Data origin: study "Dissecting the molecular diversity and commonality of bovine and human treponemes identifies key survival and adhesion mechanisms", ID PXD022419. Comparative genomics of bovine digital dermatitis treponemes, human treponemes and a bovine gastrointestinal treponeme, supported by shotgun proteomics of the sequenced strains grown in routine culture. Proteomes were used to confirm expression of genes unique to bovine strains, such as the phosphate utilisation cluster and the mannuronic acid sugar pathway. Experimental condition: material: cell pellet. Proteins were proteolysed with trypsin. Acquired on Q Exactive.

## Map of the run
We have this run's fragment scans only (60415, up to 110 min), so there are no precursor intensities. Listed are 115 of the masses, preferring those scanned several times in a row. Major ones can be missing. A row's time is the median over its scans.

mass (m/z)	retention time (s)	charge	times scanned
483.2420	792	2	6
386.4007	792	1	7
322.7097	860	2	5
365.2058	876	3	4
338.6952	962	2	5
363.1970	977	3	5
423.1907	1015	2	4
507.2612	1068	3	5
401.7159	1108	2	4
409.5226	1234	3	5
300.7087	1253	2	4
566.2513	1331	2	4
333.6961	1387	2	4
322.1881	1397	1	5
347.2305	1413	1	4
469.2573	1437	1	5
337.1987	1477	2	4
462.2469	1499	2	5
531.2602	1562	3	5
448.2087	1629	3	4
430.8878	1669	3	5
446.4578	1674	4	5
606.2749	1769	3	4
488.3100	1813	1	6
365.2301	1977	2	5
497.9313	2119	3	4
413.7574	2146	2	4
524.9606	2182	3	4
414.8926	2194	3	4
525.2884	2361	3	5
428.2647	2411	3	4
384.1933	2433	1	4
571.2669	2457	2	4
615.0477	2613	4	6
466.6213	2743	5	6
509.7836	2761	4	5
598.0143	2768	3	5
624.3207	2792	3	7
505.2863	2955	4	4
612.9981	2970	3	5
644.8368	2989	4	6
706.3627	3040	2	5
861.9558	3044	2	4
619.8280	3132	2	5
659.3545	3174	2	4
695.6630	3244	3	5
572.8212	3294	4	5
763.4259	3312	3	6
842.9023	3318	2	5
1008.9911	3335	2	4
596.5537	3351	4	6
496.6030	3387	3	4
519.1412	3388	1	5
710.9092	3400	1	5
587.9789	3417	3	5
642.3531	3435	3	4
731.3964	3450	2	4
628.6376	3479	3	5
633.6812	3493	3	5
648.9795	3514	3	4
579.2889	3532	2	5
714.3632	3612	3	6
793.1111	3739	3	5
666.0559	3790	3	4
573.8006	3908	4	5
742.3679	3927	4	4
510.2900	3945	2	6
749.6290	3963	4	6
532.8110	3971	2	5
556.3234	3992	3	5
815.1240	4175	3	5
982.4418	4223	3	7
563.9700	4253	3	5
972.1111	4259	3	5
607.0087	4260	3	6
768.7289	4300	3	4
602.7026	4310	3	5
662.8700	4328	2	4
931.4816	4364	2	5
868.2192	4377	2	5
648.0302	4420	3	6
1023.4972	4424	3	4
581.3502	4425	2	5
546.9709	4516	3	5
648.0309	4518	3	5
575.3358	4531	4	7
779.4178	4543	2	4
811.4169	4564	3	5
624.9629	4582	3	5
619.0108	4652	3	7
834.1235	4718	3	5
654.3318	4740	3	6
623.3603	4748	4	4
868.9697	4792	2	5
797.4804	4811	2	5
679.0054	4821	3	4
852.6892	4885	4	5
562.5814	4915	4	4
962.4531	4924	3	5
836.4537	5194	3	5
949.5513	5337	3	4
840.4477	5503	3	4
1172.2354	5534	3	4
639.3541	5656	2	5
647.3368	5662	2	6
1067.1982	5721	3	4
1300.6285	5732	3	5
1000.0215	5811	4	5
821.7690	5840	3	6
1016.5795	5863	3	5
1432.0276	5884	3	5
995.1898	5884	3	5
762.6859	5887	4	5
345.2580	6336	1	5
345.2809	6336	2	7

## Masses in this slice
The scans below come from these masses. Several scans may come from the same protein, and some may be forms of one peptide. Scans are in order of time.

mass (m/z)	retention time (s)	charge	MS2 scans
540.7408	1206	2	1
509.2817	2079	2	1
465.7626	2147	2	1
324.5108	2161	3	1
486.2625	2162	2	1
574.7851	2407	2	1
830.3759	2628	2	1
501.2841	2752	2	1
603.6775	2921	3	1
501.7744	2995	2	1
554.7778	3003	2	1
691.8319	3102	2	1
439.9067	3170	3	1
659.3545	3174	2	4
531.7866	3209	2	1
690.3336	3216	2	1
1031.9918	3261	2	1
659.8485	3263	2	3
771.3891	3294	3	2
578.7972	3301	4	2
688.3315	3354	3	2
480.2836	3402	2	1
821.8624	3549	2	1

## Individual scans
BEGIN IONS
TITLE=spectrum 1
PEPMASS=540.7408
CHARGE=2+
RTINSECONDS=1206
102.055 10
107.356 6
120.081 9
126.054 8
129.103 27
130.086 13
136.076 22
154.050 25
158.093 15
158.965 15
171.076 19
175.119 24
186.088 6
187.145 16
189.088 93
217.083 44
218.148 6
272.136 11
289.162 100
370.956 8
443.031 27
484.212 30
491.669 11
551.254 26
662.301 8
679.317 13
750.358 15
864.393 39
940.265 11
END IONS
Fragment assignments: 175.119 = y1, 289.162 = y2, 551.254 = y4, 679.317 = y5, 750.358 = y6, 864.393 = y7, 217.083 = b2, 158.093 = y1-NH3, 272.136 = y2-NH3, 662.301 = y5-NH3, 189.088 = a2, 186.088 = internal-NA, 102.055 = Imm-E, 120.081 = Imm-F
Putative peptide: SENAQFDNR (99%)
Protein: site-specific DNA-methyltransferase (adenine-specific) (FUT82_10105, A0AAE6IUC4, Treponema phagedenis)

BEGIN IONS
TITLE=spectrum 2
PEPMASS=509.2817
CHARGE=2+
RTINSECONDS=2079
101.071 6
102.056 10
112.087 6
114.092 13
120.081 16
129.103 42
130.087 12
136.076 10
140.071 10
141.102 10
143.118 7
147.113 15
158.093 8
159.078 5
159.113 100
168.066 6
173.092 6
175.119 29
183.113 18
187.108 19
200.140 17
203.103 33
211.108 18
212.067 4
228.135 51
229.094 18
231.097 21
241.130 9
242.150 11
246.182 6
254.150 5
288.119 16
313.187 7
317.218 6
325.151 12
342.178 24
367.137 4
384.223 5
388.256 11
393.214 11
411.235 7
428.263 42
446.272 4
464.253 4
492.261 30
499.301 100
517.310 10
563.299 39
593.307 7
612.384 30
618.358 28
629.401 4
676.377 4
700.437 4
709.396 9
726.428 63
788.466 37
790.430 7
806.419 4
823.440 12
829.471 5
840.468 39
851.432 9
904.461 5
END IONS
Fragment assignments: 175.119 = y1, 492.261 = y4, 563.299 = y5, 676.377 = y6, 790.430 = y7, 904.461 = y8, 228.135 = b2, 342.178 = b3, 158.093 = y1-NH3, 428.263 = y4-CH4SO, 499.301 = y5-CH4SO, 612.384 = y6-CH4SO, 726.428 = y7-CH4SO, 840.468 = y8-CH4SO, 211.108 = b2-NH3, 325.151 = b3-NH3, 200.140 = a2, 242.150 = internal-LAG, 112.087 = Imm-R-NH3
Putative peptide: INNLAGLM[Oxidation]R (99%)
Protein: Formate acetyltransferase (pflB, A0AAE6IX37, Treponema phagedenis)
Likely also present: SVEALQAAVK, charge 2, m/z 508.30; its peaks: 147.113 = y1, 187.108 = b2, 246.182 = y2, 317.218 = y3, 388.256 = y4, 629.401 = y6, 700.437 = y7

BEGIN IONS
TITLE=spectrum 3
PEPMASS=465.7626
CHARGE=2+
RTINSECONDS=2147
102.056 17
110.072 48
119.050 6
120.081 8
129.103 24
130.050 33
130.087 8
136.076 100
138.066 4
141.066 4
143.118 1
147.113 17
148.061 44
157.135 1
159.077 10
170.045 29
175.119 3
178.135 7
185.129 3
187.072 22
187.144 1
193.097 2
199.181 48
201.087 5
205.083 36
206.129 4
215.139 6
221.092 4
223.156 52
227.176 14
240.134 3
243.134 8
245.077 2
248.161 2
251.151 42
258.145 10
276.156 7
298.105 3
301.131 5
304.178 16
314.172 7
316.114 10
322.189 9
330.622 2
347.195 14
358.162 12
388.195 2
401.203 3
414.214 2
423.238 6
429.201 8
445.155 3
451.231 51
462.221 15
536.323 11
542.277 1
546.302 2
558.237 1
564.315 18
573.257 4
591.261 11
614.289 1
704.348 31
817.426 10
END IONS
Fragment assignments: 147.113 = y1, 276.156 = y2, 347.195 = y3, 462.221 = y4, 591.261 = y5, 704.348 = y6, 817.426 = y7, 227.176 = b2, 129.103 = y1-H2O, 130.087 = y1-NH3, 258.145 = y2-H2O, 573.257 = y5-H2O, 199.181 = a2, 298.105 = internal-EDA-H2O, 316.114 = internal-EDA, 358.162 = internal-LED, 429.201 = internal-LEDA, 445.155 = internal-EDAE, 102.056 = Imm-E
Putative peptide: ILLEDAEK (99%)
Protein: site-specific DNA-methyltransferase (adenine-specific) (FUT82_10105, A0AAE6IUC4, Treponema phagedenis)

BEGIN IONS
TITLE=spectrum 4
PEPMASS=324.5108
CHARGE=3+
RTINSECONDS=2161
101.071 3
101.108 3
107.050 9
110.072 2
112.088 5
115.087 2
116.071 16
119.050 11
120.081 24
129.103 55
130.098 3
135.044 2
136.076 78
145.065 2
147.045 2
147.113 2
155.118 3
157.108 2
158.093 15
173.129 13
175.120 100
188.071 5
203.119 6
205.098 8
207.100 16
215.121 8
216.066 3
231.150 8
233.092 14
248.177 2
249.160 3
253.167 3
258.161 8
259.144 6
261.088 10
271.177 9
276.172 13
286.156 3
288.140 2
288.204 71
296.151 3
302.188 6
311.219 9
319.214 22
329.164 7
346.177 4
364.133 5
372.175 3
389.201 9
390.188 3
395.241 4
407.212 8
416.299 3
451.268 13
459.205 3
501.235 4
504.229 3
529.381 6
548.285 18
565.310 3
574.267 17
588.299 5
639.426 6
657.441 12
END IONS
Fragment assignments: 175.120 = y1, 288.204 = y2, 451.268 = y3, 565.310 = y4, 276.172 = b2, 407.212 = b3, 157.108 = y1-H2O, 158.093 = y1-NH3, 271.177 = y2-NH3, 548.285 = y4-NH3, 258.161 = b2-H2O, 259.144 = b2-NH3, 389.201 = b3-H2O, 390.188 = b3-NH3, 504.229 = b4-NH3, 101.108 = a1, 248.177 = a2, 112.088 = Imm-R-NH3, 120.081 = Imm-F, 136.076 = Imm-Y
Putative peptide: KFMNYLR (99%)
Protein: Formate acetyltransferase (pflB, A0AAE6IX37, Treponema phagedenis)

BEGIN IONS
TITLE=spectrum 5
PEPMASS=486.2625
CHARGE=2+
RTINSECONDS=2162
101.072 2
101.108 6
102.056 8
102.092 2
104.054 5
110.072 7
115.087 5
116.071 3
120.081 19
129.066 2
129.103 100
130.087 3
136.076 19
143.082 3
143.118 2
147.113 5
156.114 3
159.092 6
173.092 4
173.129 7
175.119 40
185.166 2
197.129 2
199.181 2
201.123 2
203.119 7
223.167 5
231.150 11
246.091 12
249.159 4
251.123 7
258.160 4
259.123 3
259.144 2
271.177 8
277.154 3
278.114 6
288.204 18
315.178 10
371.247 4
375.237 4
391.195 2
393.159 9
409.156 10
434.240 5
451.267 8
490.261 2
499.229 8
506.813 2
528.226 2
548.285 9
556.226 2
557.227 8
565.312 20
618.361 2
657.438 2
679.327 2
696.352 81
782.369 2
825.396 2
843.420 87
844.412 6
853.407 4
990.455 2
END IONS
The same neutral mass as scan 4, in a different charge state and at about the same time. The peaks in common include scan 4's y1, y2, y3 and y4.
Fragment assignments: 175.119 = y1, 288.204 = y2, 451.267 = y3, 565.312 = y4, 696.352 = y5, 843.420 = y6, 271.177 = y2-NH3, 434.240 = y3-NH3, 548.285 = y4-NH3, 679.327 = y5-NH3, 258.160 = b2-H2O, 259.144 = b2-NH3, 101.108 = a1, 246.091 = internal-MN, 249.159 = internal-YL-CO, 277.154 = internal-YL, 278.114 = internal-NY, 393.159 = internal-FMN, 409.156 = internal-MNY, 556.226 = internal-FMNY, 104.054 = Imm-M, 120.081 = Imm-F, 136.076 = Imm-Y
Putative peptide: KFMNYLR (99%)
Protein: Formate acetyltransferase (pflB, A0AAE6IX37, Treponema phagedenis)

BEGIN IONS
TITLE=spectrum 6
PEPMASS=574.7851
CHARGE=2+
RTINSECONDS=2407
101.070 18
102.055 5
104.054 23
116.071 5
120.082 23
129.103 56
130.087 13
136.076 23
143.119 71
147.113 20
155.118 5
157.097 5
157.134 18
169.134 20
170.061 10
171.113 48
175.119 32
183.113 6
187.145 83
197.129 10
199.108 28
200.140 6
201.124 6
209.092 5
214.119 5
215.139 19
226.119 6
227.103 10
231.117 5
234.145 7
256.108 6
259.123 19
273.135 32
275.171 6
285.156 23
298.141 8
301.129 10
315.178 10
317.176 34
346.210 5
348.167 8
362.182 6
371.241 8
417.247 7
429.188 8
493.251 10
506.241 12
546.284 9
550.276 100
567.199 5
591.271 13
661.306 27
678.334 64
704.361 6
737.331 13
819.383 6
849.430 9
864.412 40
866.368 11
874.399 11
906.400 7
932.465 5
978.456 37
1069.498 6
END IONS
Fragment assignments: 175.119 = y1, 493.251 = y5, 550.276 = y6, 678.334 = y7, 864.412 = y8, 978.456 = y9, 171.113 = b2, 285.156 = b3, 362.182 = y3-NH3, 661.306 = y7-NH3, 143.119 = a2, 214.119 = internal-VN, 273.135 = internal-NW-CO, 301.129 = internal-NW, 429.188 = internal-NWQ, 101.070 = Imm-Q, 120.082 = Imm-F
Putative peptide: AVNWQGGGGFR (99%)
Protein: site-specific DNA-methyltransferase (adenine-specific) (FUT82_10105, A0AAE6IUC4, Treponema phagedenis)
Likely also present: TPVMVIC[Carbamidomethyl]AGAK, charge 2, m/z 573.81; its peaks: 147.113 = y1, 199.108 = b2, 275.171 = y3, 346.210 = y4, 506.241 = y5, 849.430 = y8

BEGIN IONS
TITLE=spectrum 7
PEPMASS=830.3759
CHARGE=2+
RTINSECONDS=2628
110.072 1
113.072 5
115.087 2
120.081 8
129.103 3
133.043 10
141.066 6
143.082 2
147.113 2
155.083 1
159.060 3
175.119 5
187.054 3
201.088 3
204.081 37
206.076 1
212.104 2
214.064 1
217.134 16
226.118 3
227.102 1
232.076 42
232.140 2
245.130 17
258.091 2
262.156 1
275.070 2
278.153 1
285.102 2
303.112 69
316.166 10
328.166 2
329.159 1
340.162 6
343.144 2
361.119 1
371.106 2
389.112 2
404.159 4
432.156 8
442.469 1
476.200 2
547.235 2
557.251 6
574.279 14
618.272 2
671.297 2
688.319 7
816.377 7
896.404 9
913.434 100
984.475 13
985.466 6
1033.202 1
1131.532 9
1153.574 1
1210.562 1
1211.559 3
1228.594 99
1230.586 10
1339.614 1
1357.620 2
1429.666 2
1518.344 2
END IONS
Fragment assignments: 175.119 = y1, 232.140 = y2, 574.279 = y5, 688.319 = y6, 816.377 = y8, 913.434 = y9, 984.475 = y10, 1131.532 = y11, 1228.594 = y12, 1357.620 = y13, 232.076 = b2, 303.112 = b3, 432.156 = b4, 329.159 = y3-NH3, 557.251 = y5-NH3, 671.297 = y6-NH3, 896.404 = y9-NH3, 1211.559 = y12-NH3, 1339.614 = y13-H2O, 214.064 = b2-H2O, 285.102 = b3-H2O, 133.043 = a1, 204.081 = a2, 404.159 = a4, 115.087 = internal-AA-CO, 143.082 = internal-AA, 155.083 = internal-PG, 201.088 = internal-AE, 212.104 = internal-NP, 217.134 = internal-PF-CO, 226.118 = internal-APG, 227.102 = internal-EP, 245.130 = internal-PF, 316.166 = internal-PFA, 340.162 = internal-PGAN, 343.144 = internal-NPM, 120.081 = Imm-F
Putative peptide: C[Carbamidomethyl]AAEPFAPGANPMNGR (99%)
Protein: Formate acetyltransferase (pflB, A0AAE6IX37, Treponema phagedenis)

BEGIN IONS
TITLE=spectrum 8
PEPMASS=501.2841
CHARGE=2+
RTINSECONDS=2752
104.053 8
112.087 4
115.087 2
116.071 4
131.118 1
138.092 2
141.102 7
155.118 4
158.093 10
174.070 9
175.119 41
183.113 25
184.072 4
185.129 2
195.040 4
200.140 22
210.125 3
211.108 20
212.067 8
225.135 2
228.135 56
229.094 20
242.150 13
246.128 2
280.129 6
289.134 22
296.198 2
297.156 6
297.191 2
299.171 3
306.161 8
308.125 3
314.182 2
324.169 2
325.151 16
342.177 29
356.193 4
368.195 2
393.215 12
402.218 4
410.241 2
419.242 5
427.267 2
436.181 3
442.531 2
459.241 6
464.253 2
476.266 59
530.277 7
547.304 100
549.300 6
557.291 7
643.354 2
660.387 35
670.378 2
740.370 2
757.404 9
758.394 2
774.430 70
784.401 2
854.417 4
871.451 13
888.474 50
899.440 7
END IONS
Relative to scan 2, this peptide measures about 16.00 Da lighter. Shared peaks include scan 2's b2, b3 and y1. Shifted by that mass: scan 2's y4 to 476.266, y5 to 547.304, y6 to 660.387, y7 to 774.430, y8 to 888.474.
Fragment assignments: 175.119 = y1, 306.161 = y2, 419.242 = y3, 476.266 = y4, 547.304 = y5, 660.387 = y6, 774.430 = y7, 888.474 = y8, 228.135 = b2, 342.177 = b3, 158.093 = y1-NH3, 289.134 = y2-NH3, 402.218 = y3-NH3, 459.241 = y4-NH3, 530.277 = y5-NH3, 757.404 = y7-NH3, 871.451 = y8-NH3, 210.125 = b2-H2O, 211.108 = b2-NH3, 324.169 = b3-H2O, 325.151 = b3-NH3, 200.140 = a2, 314.182 = a3, 185.129 = internal-LA, 229.094 = internal-NN, 242.150 = internal-LAG, 299.171 = internal-NLA, 356.193 = internal-NLAG, 104.053 = Imm-M, 112.087 = Imm-R-NH3
Putative peptide: INNLAGLMR (99%)
Protein: Formate acetyltransferase (pflB, A0AAE6IX37, Treponema phagedenis)

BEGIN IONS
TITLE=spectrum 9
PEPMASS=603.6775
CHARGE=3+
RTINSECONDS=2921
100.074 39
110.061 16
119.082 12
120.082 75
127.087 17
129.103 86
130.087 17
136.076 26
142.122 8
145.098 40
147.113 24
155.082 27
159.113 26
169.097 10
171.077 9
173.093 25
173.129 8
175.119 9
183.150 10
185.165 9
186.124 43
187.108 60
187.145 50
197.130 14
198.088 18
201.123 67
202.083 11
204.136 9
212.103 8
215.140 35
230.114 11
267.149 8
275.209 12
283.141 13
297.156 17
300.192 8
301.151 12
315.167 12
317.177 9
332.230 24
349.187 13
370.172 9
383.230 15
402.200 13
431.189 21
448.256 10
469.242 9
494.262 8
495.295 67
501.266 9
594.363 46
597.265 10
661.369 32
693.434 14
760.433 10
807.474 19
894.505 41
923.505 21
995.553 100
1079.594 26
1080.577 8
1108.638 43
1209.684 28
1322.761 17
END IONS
Fragment assignments: 147.113 = y1, 275.209 = y2, 332.230 = y3, 495.295 = y4, 594.363 = y5, 693.434 = y6, 807.474 = y7, 894.505 = y8, 995.553 = y9, 1108.638 = y10, 1209.684 = y11, 1322.761 = y12, 173.093 = b2, 301.151 = b3, 129.103 = y1-H2O, 130.087 = y1-NH3, 155.082 = b2-H2O, 283.141 = b3-H2O, 370.172 = b4-H2O, 469.242 = b5-H2O, 145.098 = a2, 159.113 = internal-SV-CO, 169.097 = internal-SV-H2O, 187.108 = internal-SV, 187.145 = internal-LT-CO, 197.130 = internal-LT-H2O, 202.083 = internal-SN, 212.103 = internal-TQ-H2O, 215.140 = internal-LT, 230.114 = internal-TQ, 297.156 = internal-QSV-H2O, 300.192 = internal-SVL, 315.167 = internal-QSV, 349.187 = internal-YGK, 402.200 = internal-TSNV, 136.076 = Imm-Y
Putative peptide: ATQSVLTITSNVVYGKK (99%)
Protein: Formate acetyltransferase (pflB, A0AAE6IX37, Treponema phagedenis)
Likely also present: KGVYVPEFLR, charge 2, m/z 604.35; its peaks: 175.119 = y1, 186.124 = b2, 448.256 = b4, 661.369 = y5, 760.433 = y6, 923.505 = y7, 1079.594 = y9

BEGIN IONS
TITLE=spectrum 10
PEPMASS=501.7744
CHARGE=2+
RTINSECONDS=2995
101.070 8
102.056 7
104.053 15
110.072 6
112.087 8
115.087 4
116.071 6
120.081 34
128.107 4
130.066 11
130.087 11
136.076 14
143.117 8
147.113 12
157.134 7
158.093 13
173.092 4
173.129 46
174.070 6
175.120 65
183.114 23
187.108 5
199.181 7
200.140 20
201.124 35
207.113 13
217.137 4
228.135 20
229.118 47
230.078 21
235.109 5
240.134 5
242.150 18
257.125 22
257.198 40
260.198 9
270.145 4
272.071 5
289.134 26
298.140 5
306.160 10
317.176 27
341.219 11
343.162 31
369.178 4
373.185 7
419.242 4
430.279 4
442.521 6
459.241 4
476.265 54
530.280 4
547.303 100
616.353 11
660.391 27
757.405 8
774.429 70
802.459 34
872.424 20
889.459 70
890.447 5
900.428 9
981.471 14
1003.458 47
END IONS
Against scan 8, the neutral mass is about 0.98 Da heavier. Shared peaks include that scan's y1, y2, y3, y4, y5, y6 and y7. Moved by the same mass: that scan's b2 to 229.118, b3 to 343.162, y8 to 889.459.
Fragment assignments: 175.120 = y1, 306.160 = y2, 419.242 = y3, 476.265 = y4, 547.303 = y5, 660.391 = y6, 774.429 = y7, 889.459 = y8, 229.118 = b2, 343.162 = b3, 158.093 = y1-NH3, 289.134 = y2-NH3, 459.241 = y4-NH3, 530.280 = y5-NH3, 757.405 = y7-NH3, 872.424 = y8-NH3, 201.124 = a2, 200.140 = internal-NL-CO, 228.135 = internal-NL, 230.078 = internal-N[Deamidated]N, 242.150 = internal-LAG, 104.053 = Imm-M, 112.087 = Imm-R-NH3
Putative peptide: IN[Deamidated]NLAGLMR (99%)
Protein: Formate acetyltransferase (pflB, A0AAE6IX37, Treponema phagedenis)

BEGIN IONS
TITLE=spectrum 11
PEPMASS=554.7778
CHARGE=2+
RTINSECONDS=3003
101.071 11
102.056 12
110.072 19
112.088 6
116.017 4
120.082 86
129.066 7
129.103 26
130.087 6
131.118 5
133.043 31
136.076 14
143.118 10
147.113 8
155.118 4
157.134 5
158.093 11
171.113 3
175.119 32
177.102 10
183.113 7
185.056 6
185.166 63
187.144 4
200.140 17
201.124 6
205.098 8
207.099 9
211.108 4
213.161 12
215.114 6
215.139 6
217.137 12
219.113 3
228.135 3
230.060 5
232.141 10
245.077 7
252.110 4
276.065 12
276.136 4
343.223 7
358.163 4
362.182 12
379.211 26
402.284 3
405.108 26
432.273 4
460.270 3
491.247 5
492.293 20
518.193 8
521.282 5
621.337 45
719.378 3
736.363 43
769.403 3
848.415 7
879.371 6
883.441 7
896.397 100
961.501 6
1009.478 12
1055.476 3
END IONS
Fragment assignments: 175.119 = y1, 232.141 = y2, 379.211 = y3, 492.293 = y4, 621.337 = y5, 736.363 = y6, 896.397 = y7, 1009.478 = y8, 213.161 = b2, 158.093 = y1-NH3, 215.114 = y2-NH3, 362.182 = y3-NH3, 879.371 = y7-NH3, 185.166 = a2, 177.102 = internal-FG-CO, 205.098 = internal-FG, 245.077 = internal-DE, 276.065 = internal-C[Carbamidomethyl]D, 358.163 = internal-DEI, 405.108 = internal-C[Carbamidomethyl]DE, 518.193 = internal-LC[Carbamidomethyl]DE, 102.056 = Imm-E, 112.088 = Imm-R-NH3, 120.082 = Imm-F, 133.043 = Imm-C(cam)
Putative peptide: VLC[Carbamidomethyl]DEIFGR (99%)
Protein: site-specific DNA-methyltransferase (adenine-specific) (FUT82_10105, A0AAE6IUC4, Treponema phagedenis)

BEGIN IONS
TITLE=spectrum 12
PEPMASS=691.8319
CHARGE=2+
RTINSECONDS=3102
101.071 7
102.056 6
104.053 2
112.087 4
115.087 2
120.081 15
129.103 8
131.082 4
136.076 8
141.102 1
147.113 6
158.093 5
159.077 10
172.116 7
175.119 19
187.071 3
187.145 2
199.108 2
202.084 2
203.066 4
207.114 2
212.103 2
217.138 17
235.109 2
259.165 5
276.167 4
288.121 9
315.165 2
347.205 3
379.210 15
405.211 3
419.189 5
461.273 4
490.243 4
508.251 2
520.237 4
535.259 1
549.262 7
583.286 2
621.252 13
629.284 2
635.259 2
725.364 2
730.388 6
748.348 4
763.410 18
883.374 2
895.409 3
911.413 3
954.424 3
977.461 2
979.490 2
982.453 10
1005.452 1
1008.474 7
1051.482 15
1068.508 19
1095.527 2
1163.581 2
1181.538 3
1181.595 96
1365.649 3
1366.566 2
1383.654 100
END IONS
Fragment assignments: 175.119 = y1, 276.167 = y2, 405.211 = y3, 520.237 = y4, 635.259 = y5, 748.348 = y6, 895.409 = y7, 982.453 = y8, 1095.527 = y9, 159.077 = b2, 288.121 = b3, 158.093 = y1-NH3, 730.388 = b7-H2O, 131.082 = a2, 102.056 = Imm-E, 112.087 = Imm-R-NH3, 120.081 = Imm-F
Putative peptide: TGEISFLDDETR (90%)
Protein: site-specific DNA-methyltransferase (adenine-specific) (FUT82_10105, A0AAE6IUC4, Treponema phagedenis)

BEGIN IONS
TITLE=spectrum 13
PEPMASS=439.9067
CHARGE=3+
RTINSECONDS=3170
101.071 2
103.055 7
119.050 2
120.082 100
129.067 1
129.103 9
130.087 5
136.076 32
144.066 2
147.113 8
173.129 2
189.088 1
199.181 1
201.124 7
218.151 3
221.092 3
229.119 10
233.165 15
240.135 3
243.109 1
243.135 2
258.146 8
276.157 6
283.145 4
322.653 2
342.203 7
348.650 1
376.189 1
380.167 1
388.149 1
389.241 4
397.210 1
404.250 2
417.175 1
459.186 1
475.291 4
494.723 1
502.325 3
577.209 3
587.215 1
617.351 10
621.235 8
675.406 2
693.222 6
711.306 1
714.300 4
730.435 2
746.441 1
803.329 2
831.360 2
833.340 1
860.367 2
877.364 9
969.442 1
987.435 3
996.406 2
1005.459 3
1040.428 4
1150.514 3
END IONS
Fragment assignments: 147.113 = y1, 218.151 = y2, 404.250 = y4, 475.291 = y5, 675.406 = y7, 746.441 = y8, 388.149 = b4, 459.186 = b5, 129.103 = y1-H2O, 130.087 = y1-NH3, 201.124 = y2-NH3, 189.088 = a2
Putative peptide: DTNGAIASLASVAK (85%)
Protein: Formate acetyltransferase (pflB, A0AAE6IX37, Treponema phagedenis)
Likely also present: FIDLLEK, charge 2, m/z 439.26; its peaks: 276.157 = y2, 376.189 = b3, 389.241 = y3, 502.325 = y4, 617.351 = y5, 730.435 = y6

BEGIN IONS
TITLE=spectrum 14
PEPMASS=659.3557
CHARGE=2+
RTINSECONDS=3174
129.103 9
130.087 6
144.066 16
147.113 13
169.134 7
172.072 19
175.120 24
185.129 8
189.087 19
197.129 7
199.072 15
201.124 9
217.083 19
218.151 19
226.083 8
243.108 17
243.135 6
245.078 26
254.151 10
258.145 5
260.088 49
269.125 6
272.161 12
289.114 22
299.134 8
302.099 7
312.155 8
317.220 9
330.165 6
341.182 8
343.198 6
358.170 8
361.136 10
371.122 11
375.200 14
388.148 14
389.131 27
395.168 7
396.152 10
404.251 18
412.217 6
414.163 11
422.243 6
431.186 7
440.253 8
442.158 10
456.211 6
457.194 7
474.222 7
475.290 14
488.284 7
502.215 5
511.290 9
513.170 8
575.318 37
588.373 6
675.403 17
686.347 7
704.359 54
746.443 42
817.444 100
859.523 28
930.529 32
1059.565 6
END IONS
The same neutral mass as scan 13, at another charge and at about the same time. Recurring here: scan 13's b4, y1, y2, y4, y5, y7 and y8.
Fragment assignments: 147.113 = y1, 218.151 = y2, 317.220 = y3, 404.251 = y4, 475.290 = y5, 588.373 = y6, 675.403 = y7, 746.443 = y8, 859.523 = y9, 217.083 = b2, 388.148 = b4, 129.103 = y1-H2O, 130.087 = y1-NH3, 201.124 = y2-NH3, 199.072 = b2-H2O, 371.122 = b4-NH3, 442.158 = b5-NH3, 189.087 = a2, 243.108 = internal-NGA, 254.151 = internal-IAS-H2O, 258.145 = internal-ASV, 272.161 = internal-IAS, 343.198 = internal-AIAS
Putative peptide: DTNGAIASLASVAK (99%)
Protein: Formate acetyltransferase (pflB, A0AAE6IX37, Treponema phagedenis)
Likely also present: SGDEIIESLAER, charge 2, m/z 659.83; its peaks: 175.120 = y1, 260.088 = b3, 375.200 = y3, 389.131 = b4, 488.284 = y4, 502.215 = b5, 575.318 = y5, 704.359 = y6, 817.444 = y7, 930.529 = y8, 1059.565 = y9

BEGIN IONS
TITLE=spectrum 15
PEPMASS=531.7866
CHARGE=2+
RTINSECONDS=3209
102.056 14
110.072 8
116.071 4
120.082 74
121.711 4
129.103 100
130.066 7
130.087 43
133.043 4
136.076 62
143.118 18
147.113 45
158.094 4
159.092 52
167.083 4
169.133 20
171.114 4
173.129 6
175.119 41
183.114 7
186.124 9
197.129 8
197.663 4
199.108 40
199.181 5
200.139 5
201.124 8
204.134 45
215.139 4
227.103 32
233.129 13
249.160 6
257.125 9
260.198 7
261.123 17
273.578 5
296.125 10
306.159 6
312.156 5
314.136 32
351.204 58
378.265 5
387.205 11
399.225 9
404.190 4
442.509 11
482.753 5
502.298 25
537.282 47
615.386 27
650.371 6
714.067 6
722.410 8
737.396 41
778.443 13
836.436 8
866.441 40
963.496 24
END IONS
Fragment assignments: 147.113 = y1, 204.134 = y2, 351.204 = y3, 537.282 = y4, 650.371 = y5, 737.396 = y6, 866.441 = y7, 963.496 = y8, 197.129 = b2, 129.103 = y1-H2O, 130.087 = y1-NH3, 186.124 = y2-H2O, 169.133 = a2, 173.129 = internal-SI-CO, 183.114 = internal-SI-H2O, 199.108 = internal-PE-CO, 201.124 = internal-SI, 227.103 = internal-PE, 296.125 = internal-PES-H2O, 314.136 = internal-PES, 387.205 = internal-SIW, 102.056 = Imm-E, 120.082 = Imm-F, 159.092 = Imm-W
Putative peptide: VPESIWFGK (99%)
Protein: site-specific DNA-methyltransferase (adenine-specific) (FUT82_10105, A0AAE6IUC4, Treponema phagedenis)

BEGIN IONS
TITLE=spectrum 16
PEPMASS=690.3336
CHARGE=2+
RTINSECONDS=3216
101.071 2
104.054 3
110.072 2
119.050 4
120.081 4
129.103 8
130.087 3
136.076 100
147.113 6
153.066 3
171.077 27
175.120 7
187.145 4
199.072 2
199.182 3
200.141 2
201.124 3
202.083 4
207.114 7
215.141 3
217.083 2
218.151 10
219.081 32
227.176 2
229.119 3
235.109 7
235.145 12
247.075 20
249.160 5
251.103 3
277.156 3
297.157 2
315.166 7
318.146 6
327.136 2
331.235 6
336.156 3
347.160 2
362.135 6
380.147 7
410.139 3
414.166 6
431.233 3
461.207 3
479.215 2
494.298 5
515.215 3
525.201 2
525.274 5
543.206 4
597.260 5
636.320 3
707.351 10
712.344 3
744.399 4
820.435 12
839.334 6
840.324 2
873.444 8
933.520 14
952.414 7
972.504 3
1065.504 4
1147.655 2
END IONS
Fragment assignments: 175.120 = y1, 839.334 = y6, 952.414 = y7, 1065.504 = y8, 202.083 = b2, 315.166 = b3, 297.157 = b3-H2O
Putative peptide: NSLLIC[Carbamidomethyl]C[Carbamidomethyl]SAWR (90%)
Protein: site-specific DNA-methyltransferase (adenine-specific) (FUT82_10105, A0AAE6IUC4, Treponema phagedenis)
Likely also present: DMYVESYYIAK, charge 2, m/z 691.32; its peaks: 147.113 = y1, 218.151 = y2, 247.075 = b2, 331.235 = y3, 410.139 = b3, 494.298 = y4, 744.399 = y6, 873.444 = y7, 972.504 = y8

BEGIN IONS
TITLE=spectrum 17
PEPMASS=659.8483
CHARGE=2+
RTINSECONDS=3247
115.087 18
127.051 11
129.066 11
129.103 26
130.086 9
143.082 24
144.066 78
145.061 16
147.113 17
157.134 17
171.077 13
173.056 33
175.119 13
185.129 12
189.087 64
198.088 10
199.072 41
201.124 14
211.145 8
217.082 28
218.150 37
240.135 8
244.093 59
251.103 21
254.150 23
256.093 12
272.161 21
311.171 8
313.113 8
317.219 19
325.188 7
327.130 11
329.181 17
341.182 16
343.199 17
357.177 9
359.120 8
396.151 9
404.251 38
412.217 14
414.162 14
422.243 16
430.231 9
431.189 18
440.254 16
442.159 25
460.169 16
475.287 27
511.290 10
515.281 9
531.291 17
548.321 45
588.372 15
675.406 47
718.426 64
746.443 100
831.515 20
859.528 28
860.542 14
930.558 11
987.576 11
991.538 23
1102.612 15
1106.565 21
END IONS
Compared with scan 13, this peptide measures about 0.98 Da heavier. Recurring here: scan 13's y1, y2, y4, y5, y7 and y8. Shifted by that mass: that scan's b5 to 460.169.
Fragment assignments: 147.113 = y1, 218.150 = y2, 317.219 = y3, 404.251 = y4, 475.287 = y5, 588.372 = y6, 675.406 = y7, 746.443 = y8, 859.528 = y9, 930.558 = y10, 987.576 = y11, 1102.612 = y12, 217.082 = b2, 460.169 = b5, 129.103 = y1-H2O, 130.086 = y1-NH3, 201.124 = y2-NH3, 199.072 = b2-H2O, 442.159 = b5-H2O, 189.087 = a2, 244.093 = internal-N[Deamidated]GA, 254.150 = internal-IAS-H2O, 272.161 = internal-IAS, 329.181 = internal-ASVA, 343.199 = internal-AIAS, 357.177 = internal-N[Deamidated]GAI
Putative peptide: DTN[Deamidated]GAIASLASVAK (98%)
Protein: Formate acetyltransferase (pflB, A0AAE6IX37, Treponema phagedenis)

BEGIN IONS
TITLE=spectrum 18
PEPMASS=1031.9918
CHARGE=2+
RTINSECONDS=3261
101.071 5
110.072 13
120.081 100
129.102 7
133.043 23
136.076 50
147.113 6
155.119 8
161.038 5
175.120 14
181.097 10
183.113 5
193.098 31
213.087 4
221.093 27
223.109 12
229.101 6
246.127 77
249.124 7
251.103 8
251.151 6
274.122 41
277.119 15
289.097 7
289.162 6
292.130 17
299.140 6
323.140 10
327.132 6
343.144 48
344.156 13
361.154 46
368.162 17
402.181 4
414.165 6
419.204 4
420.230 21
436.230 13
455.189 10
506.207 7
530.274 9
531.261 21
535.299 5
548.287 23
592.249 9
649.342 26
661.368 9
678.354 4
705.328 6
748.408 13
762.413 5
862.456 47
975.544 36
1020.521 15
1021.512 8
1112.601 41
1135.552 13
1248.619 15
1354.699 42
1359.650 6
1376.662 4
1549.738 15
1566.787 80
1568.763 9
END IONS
Fragment assignments: 175.120 = y1, 289.162 = y2, 436.230 = y3, 535.299 = y4, 649.342 = y5, 748.408 = y6, 862.456 = y7, 975.544 = y8, 1112.601 = y9, 1354.699 = y12, 1566.787 = y14, 221.093 = b2, 368.162 = b3, 419.204 = y3-NH3, 548.287 = y9-NH3++, 1549.738 = y14-NH3, 193.098 = a2, 213.087 = internal-PD, 249.124 = internal-FE-CO, 251.151 = internal-HL, 277.119 = internal-FE, 327.132 = internal-PDGG, 455.189 = internal-PDGGQ, 592.249 = internal-PDGGQH, 101.071 = Imm-Q, 110.072 = Imm-H, 120.081 = Imm-F, 136.076 = Imm-Y
Putative peptide: GYFEPDGGQHLNVNVFNR (99%)
Protein: Formate acetyltransferase (pflB, A0AAE6IX37, Treponema phagedenis)

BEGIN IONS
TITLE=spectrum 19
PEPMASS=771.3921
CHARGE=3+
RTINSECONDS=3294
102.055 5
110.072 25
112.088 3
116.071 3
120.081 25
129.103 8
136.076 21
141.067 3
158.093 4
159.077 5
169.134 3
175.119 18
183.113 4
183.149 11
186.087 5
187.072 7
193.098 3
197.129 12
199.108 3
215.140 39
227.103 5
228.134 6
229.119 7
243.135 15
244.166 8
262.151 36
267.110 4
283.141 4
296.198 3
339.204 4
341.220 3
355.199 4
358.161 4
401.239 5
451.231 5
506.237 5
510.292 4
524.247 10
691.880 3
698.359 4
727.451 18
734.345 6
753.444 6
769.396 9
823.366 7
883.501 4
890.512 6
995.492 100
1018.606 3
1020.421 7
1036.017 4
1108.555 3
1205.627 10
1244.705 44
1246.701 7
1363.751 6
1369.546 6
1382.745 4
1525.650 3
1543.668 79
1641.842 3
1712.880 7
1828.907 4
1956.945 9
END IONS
Fragment assignments: 175.119 = y1, 727.451 = y6, 890.512 = y7, 1018.606 = y8, 1244.705 = y10, 1641.842 = y13, 1712.880 = y14, 1956.945 = y16, 243.135 = b2, 158.093 = y1-NH3, 1363.751 = y11-H2O, 102.055 = a1, 215.140 = a2, 339.204 = internal-PQL, 355.199 = internal-PEK, 358.161 = internal-LED, 110.072 = Imm-H, 112.088 = Imm-R-NH3, 136.076 = Imm-Y
Putative peptide: ELLEDAMEHPEKYPQLTIR (99%)
Protein: Formate acetyltransferase (pflB, A0AAE6IX37, Treponema phagedenis)
Likely also present: LDFGSGM[Oxidation]VVANPIPEAHAIDSR, charge 3, m/z 771.39; its peaks: 229.119 = b2, 262.151 = y2, 698.359 = y6, 769.396 = y7, 823.366 = b8, 995.492 = y9, 1205.627 = y11

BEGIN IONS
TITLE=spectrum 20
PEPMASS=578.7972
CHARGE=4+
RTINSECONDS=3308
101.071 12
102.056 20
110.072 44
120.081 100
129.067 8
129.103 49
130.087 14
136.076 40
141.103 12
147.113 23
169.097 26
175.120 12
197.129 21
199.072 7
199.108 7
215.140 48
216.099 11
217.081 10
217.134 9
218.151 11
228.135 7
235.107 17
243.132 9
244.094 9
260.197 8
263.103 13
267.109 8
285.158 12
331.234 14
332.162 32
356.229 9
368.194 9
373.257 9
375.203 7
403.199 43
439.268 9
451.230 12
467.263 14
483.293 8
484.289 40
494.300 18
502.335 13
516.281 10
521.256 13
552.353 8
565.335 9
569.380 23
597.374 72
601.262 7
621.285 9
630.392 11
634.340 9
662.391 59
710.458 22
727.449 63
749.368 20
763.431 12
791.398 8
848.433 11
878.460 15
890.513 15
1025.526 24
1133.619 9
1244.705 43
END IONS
The same neutral mass as scan 19, at another charge and at about the same time. Shared peaks include that scan's b2, y1, y6, y7 and y10.
Fragment assignments: 175.120 = y1, 502.335 = y4, 630.392 = y5, 727.449 = y6, 890.513 = y7, 1244.705 = y10, 243.132 = b2, 848.433 = y14-NH3++, 102.056 = a1, 215.140 = a2, 101.071 = Imm-Q, 110.072 = Imm-H, 136.076 = Imm-Y
Putative peptide: ELLEDAMEHPEKYPQLTIR (90%)
Protein: Formate acetyltransferase (pflB, A0AAE6IX37, Treponema phagedenis)
Likely also present: KAGVQIIFDTPAYAIK, charge 3, m/z 579.00; its peaks: 147.113 = y1, 260.197 = y2, 331.234 = y3, 356.229 = b4, 484.289 = b5, 494.300 = y4, 565.335 = y5, 597.374 = b6, 662.391 = y6, 710.458 = b7, 878.460 = y8, 1025.526 = y9

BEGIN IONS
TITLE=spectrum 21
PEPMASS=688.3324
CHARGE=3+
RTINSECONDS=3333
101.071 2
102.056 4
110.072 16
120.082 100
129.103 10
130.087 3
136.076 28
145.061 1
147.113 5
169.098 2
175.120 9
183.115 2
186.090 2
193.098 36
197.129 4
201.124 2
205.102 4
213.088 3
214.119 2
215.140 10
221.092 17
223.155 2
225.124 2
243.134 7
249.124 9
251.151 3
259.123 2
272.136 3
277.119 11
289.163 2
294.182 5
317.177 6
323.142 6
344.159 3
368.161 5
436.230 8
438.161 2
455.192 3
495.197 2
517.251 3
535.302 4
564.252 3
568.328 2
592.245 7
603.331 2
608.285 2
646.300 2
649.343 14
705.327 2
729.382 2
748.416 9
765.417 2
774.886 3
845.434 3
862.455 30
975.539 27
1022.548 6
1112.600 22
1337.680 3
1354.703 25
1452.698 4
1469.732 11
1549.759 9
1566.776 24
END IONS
The same neutral mass as scan 18, in a different charge state. The peaks in common include scan 18's y4, y5, y6, y7, y8, y9, y12 and y14.
Fragment assignments: 175.120 = y1, 289.163 = y2, 436.230 = y3, 535.302 = y4, 649.343 = y5, 748.416 = y6, 862.455 = y7, 975.539 = y8, 1112.600 = y9, 1354.703 = y12, 1469.732 = y13, 1566.776 = y14, 221.092 = b2, 368.161 = b3, 272.136 = y2-NH3, 845.434 = y7-NH3, 1337.680 = y12-NH3, 1452.698 = y13-NH3, 1549.759 = y14-NH3, 774.886 = y14-H2O++, 193.098 = a2, 213.088 = internal-PD, 214.119 = internal-NV, 223.155 = internal-HL-CO, 249.124 = internal-FE-CO, 251.151 = internal-HL, 277.119 = internal-FE, 455.192 = internal-PDGGQ, 592.245 = internal-PDGGQH, 101.071 = Imm-Q, 102.056 = Imm-E, 110.072 = Imm-H, 120.082 = Imm-F, 136.076 = Imm-Y
Putative peptide: GYFEPDGGQHLNVNVFNR (99%)
Protein: Formate acetyltransferase (pflB, A0AAE6IX37, Treponema phagedenis)

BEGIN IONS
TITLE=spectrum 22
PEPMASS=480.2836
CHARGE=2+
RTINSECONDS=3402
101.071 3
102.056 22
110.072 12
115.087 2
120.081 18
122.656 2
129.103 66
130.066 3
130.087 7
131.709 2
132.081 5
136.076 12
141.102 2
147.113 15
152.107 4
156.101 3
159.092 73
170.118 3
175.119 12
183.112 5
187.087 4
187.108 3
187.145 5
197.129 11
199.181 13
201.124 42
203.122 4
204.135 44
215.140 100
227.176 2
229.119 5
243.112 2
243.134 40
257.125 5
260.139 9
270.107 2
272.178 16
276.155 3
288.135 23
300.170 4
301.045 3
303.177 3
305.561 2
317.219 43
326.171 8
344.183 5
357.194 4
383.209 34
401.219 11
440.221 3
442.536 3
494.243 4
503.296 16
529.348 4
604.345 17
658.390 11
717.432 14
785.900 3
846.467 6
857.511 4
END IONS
Fragment assignments: 147.113 = y1, 204.135 = y2, 317.219 = y3, 503.296 = y4, 604.345 = y5, 717.432 = y6, 846.467 = y7, 243.134 = b2, 129.103 = y1-H2O, 130.087 = y1-NH3, 187.108 = y2-NH3, 215.140 = a2, 260.139 = internal-TW-CO, 272.178 = internal-WI-CO, 288.135 = internal-TW, 300.170 = internal-WI, 326.171 = internal-ELT-H2O, 344.183 = internal-ELT, 357.194 = internal-WIG, 383.209 = internal-LTW-H2O, 401.219 = internal-LTW, 102.056 = Imm-E, 159.092 = Imm-W
Putative peptide: LELTWIGK (99%)
Protein: site-specific DNA-methyltransferase (adenine-specific) (FUT82_10105, A0AAE6IUC4, Treponema phagedenis)

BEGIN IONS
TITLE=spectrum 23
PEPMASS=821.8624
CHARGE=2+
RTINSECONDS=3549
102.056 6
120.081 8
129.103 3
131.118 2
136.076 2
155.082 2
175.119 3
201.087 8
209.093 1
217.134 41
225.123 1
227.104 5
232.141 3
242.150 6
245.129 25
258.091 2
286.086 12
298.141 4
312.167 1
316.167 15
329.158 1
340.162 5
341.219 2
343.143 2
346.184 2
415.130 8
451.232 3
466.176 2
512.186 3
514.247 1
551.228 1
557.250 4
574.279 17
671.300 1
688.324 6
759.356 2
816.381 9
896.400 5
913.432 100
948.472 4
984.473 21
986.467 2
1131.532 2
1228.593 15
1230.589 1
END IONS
Compared with scan 7, the neutral mass is about 17.03 Da lighter. The peaks in common include scan 7's y2, y5, y6, y8, y9, y10, y11 and y12. Moved by the same mass: that scan's b3 to 286.086, b4 to 415.130.
Fragment assignments: 175.119 = y1, 232.141 = y2, 346.184 = y3, 574.279 = y5, 688.324 = y6, 759.356 = y7, 816.381 = y8, 913.432 = y9, 984.473 = y10, 1131.532 = y11, 1228.593 = y12, 286.086 = b3, 415.130 = b4, 512.186 = b5, 329.158 = y3-NH3, 557.250 = y5-NH3, 671.300 = y6-NH3, 896.400 = y9-NH3, 258.091 = a3, 155.082 = internal-PG, 201.087 = internal-AE, 209.093 = internal-EP-H2O, 217.134 = internal-PF-CO, 227.104 = internal-EP, 245.129 = internal-PF, 298.141 = internal-AEP, 316.167 = internal-PFA, 340.162 = internal-PGAN, 343.143 = internal-NPM, 102.056 = Imm-E, 120.081 = Imm-F
Putative peptide: C[Pyro-carbamidomethyl]AAEPFAPGANPMNGR (70%)
Protein: Formate acetyltransferase (pflB, A0AAE6IX37, Treponema phagedenis), if the peptide is right

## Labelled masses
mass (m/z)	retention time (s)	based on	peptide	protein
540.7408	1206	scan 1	SENAQFDNR	site-specific DNA-methyltransferase (adenine-specific) (A0AAE6IUC4)
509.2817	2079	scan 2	INNLAGLM[Oxidation]R	pflB
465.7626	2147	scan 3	ILLEDAEK	site-specific DNA-methyltransferase (adenine-specific) (A0AAE6IUC4)
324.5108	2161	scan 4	KFMNYLR	pflB
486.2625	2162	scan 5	KFMNYLR	pflB
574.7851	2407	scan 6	AVNWQGGGGFR	site-specific DNA-methyltransferase (adenine-specific) (A0AAE6IUC4)
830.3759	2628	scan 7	C[Carbamidomethyl]AAEPFAPGANPMNGR	pflB
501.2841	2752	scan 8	INNLAGLMR	pflB
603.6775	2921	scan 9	ATQSVLTITSNVVYGKK	pflB
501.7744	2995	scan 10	IN[Deamidated]NLAGLMR	pflB
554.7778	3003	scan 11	VLC[Carbamidomethyl]DEIFGR	site-specific DNA-methyltransferase (adenine-specific) (A0AAE6IUC4)
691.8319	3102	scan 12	TGEISFLDDETR	site-specific DNA-methyltransferase (adenine-specific) (A0AAE6IUC4)
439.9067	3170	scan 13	DTNGAIASLASVAK	pflB
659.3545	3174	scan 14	DTNGAIASLASVAK	pflB
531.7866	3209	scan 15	VPESIWFGK	site-specific DNA-methyltransferase (adenine-specific) (A0AAE6IUC4)
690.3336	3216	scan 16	NSLLIC[Carbamidomethyl]C[Carbamidomethyl]SAWR	site-specific DNA-methyltransferase (adenine-specific) (A0AAE6IUC4)
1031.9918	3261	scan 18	GYFEPDGGQHLNVNVFNR	pflB
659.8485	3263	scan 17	DTN[Deamidated]GAIASLASVAK	pflB
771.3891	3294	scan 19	ELLEDAMEHPEKYPQLTIR	pflB
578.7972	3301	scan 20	ELLEDAMEHPEKYPQLTIR	pflB
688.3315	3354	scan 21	GYFEPDGGQHLNVNVFNR	pflB
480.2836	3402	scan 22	LELTWIGK	site-specific DNA-methyltransferase (adenine-specific) (A0AAE6IUC4)
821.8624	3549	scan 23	C[Pyro-carbamidomethyl]AAEPFAPGANPMNGR (uncertain)	pflB, if the peptide is right

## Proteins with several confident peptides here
- Scans 1, 3, 6, 11, 12, 15, 16 and 22: 8 peptides of site-specific DNA-methyltransferase (adenine-specific) (FUT82_10105, A0AAE6IUC4, Treponema phagedenis). These scans cover residues 6-13, 23-30, 38-46, 129-137, 247-258, 272-280, 377-387 and 468-478 of its 548 residues.
- Scans 2, 4, 5, 7, 8, 9, 10, 13, 14, 17, 18, 19, 20 and 21: 7 peptides of Formate acetyltransferase (pflB, A0AAE6IX37, Treponema phagedenis). These scans cover residues 574-580, 590-606, 615-644 and 673-718 of its 746 residues. Scan 23 may belong here too.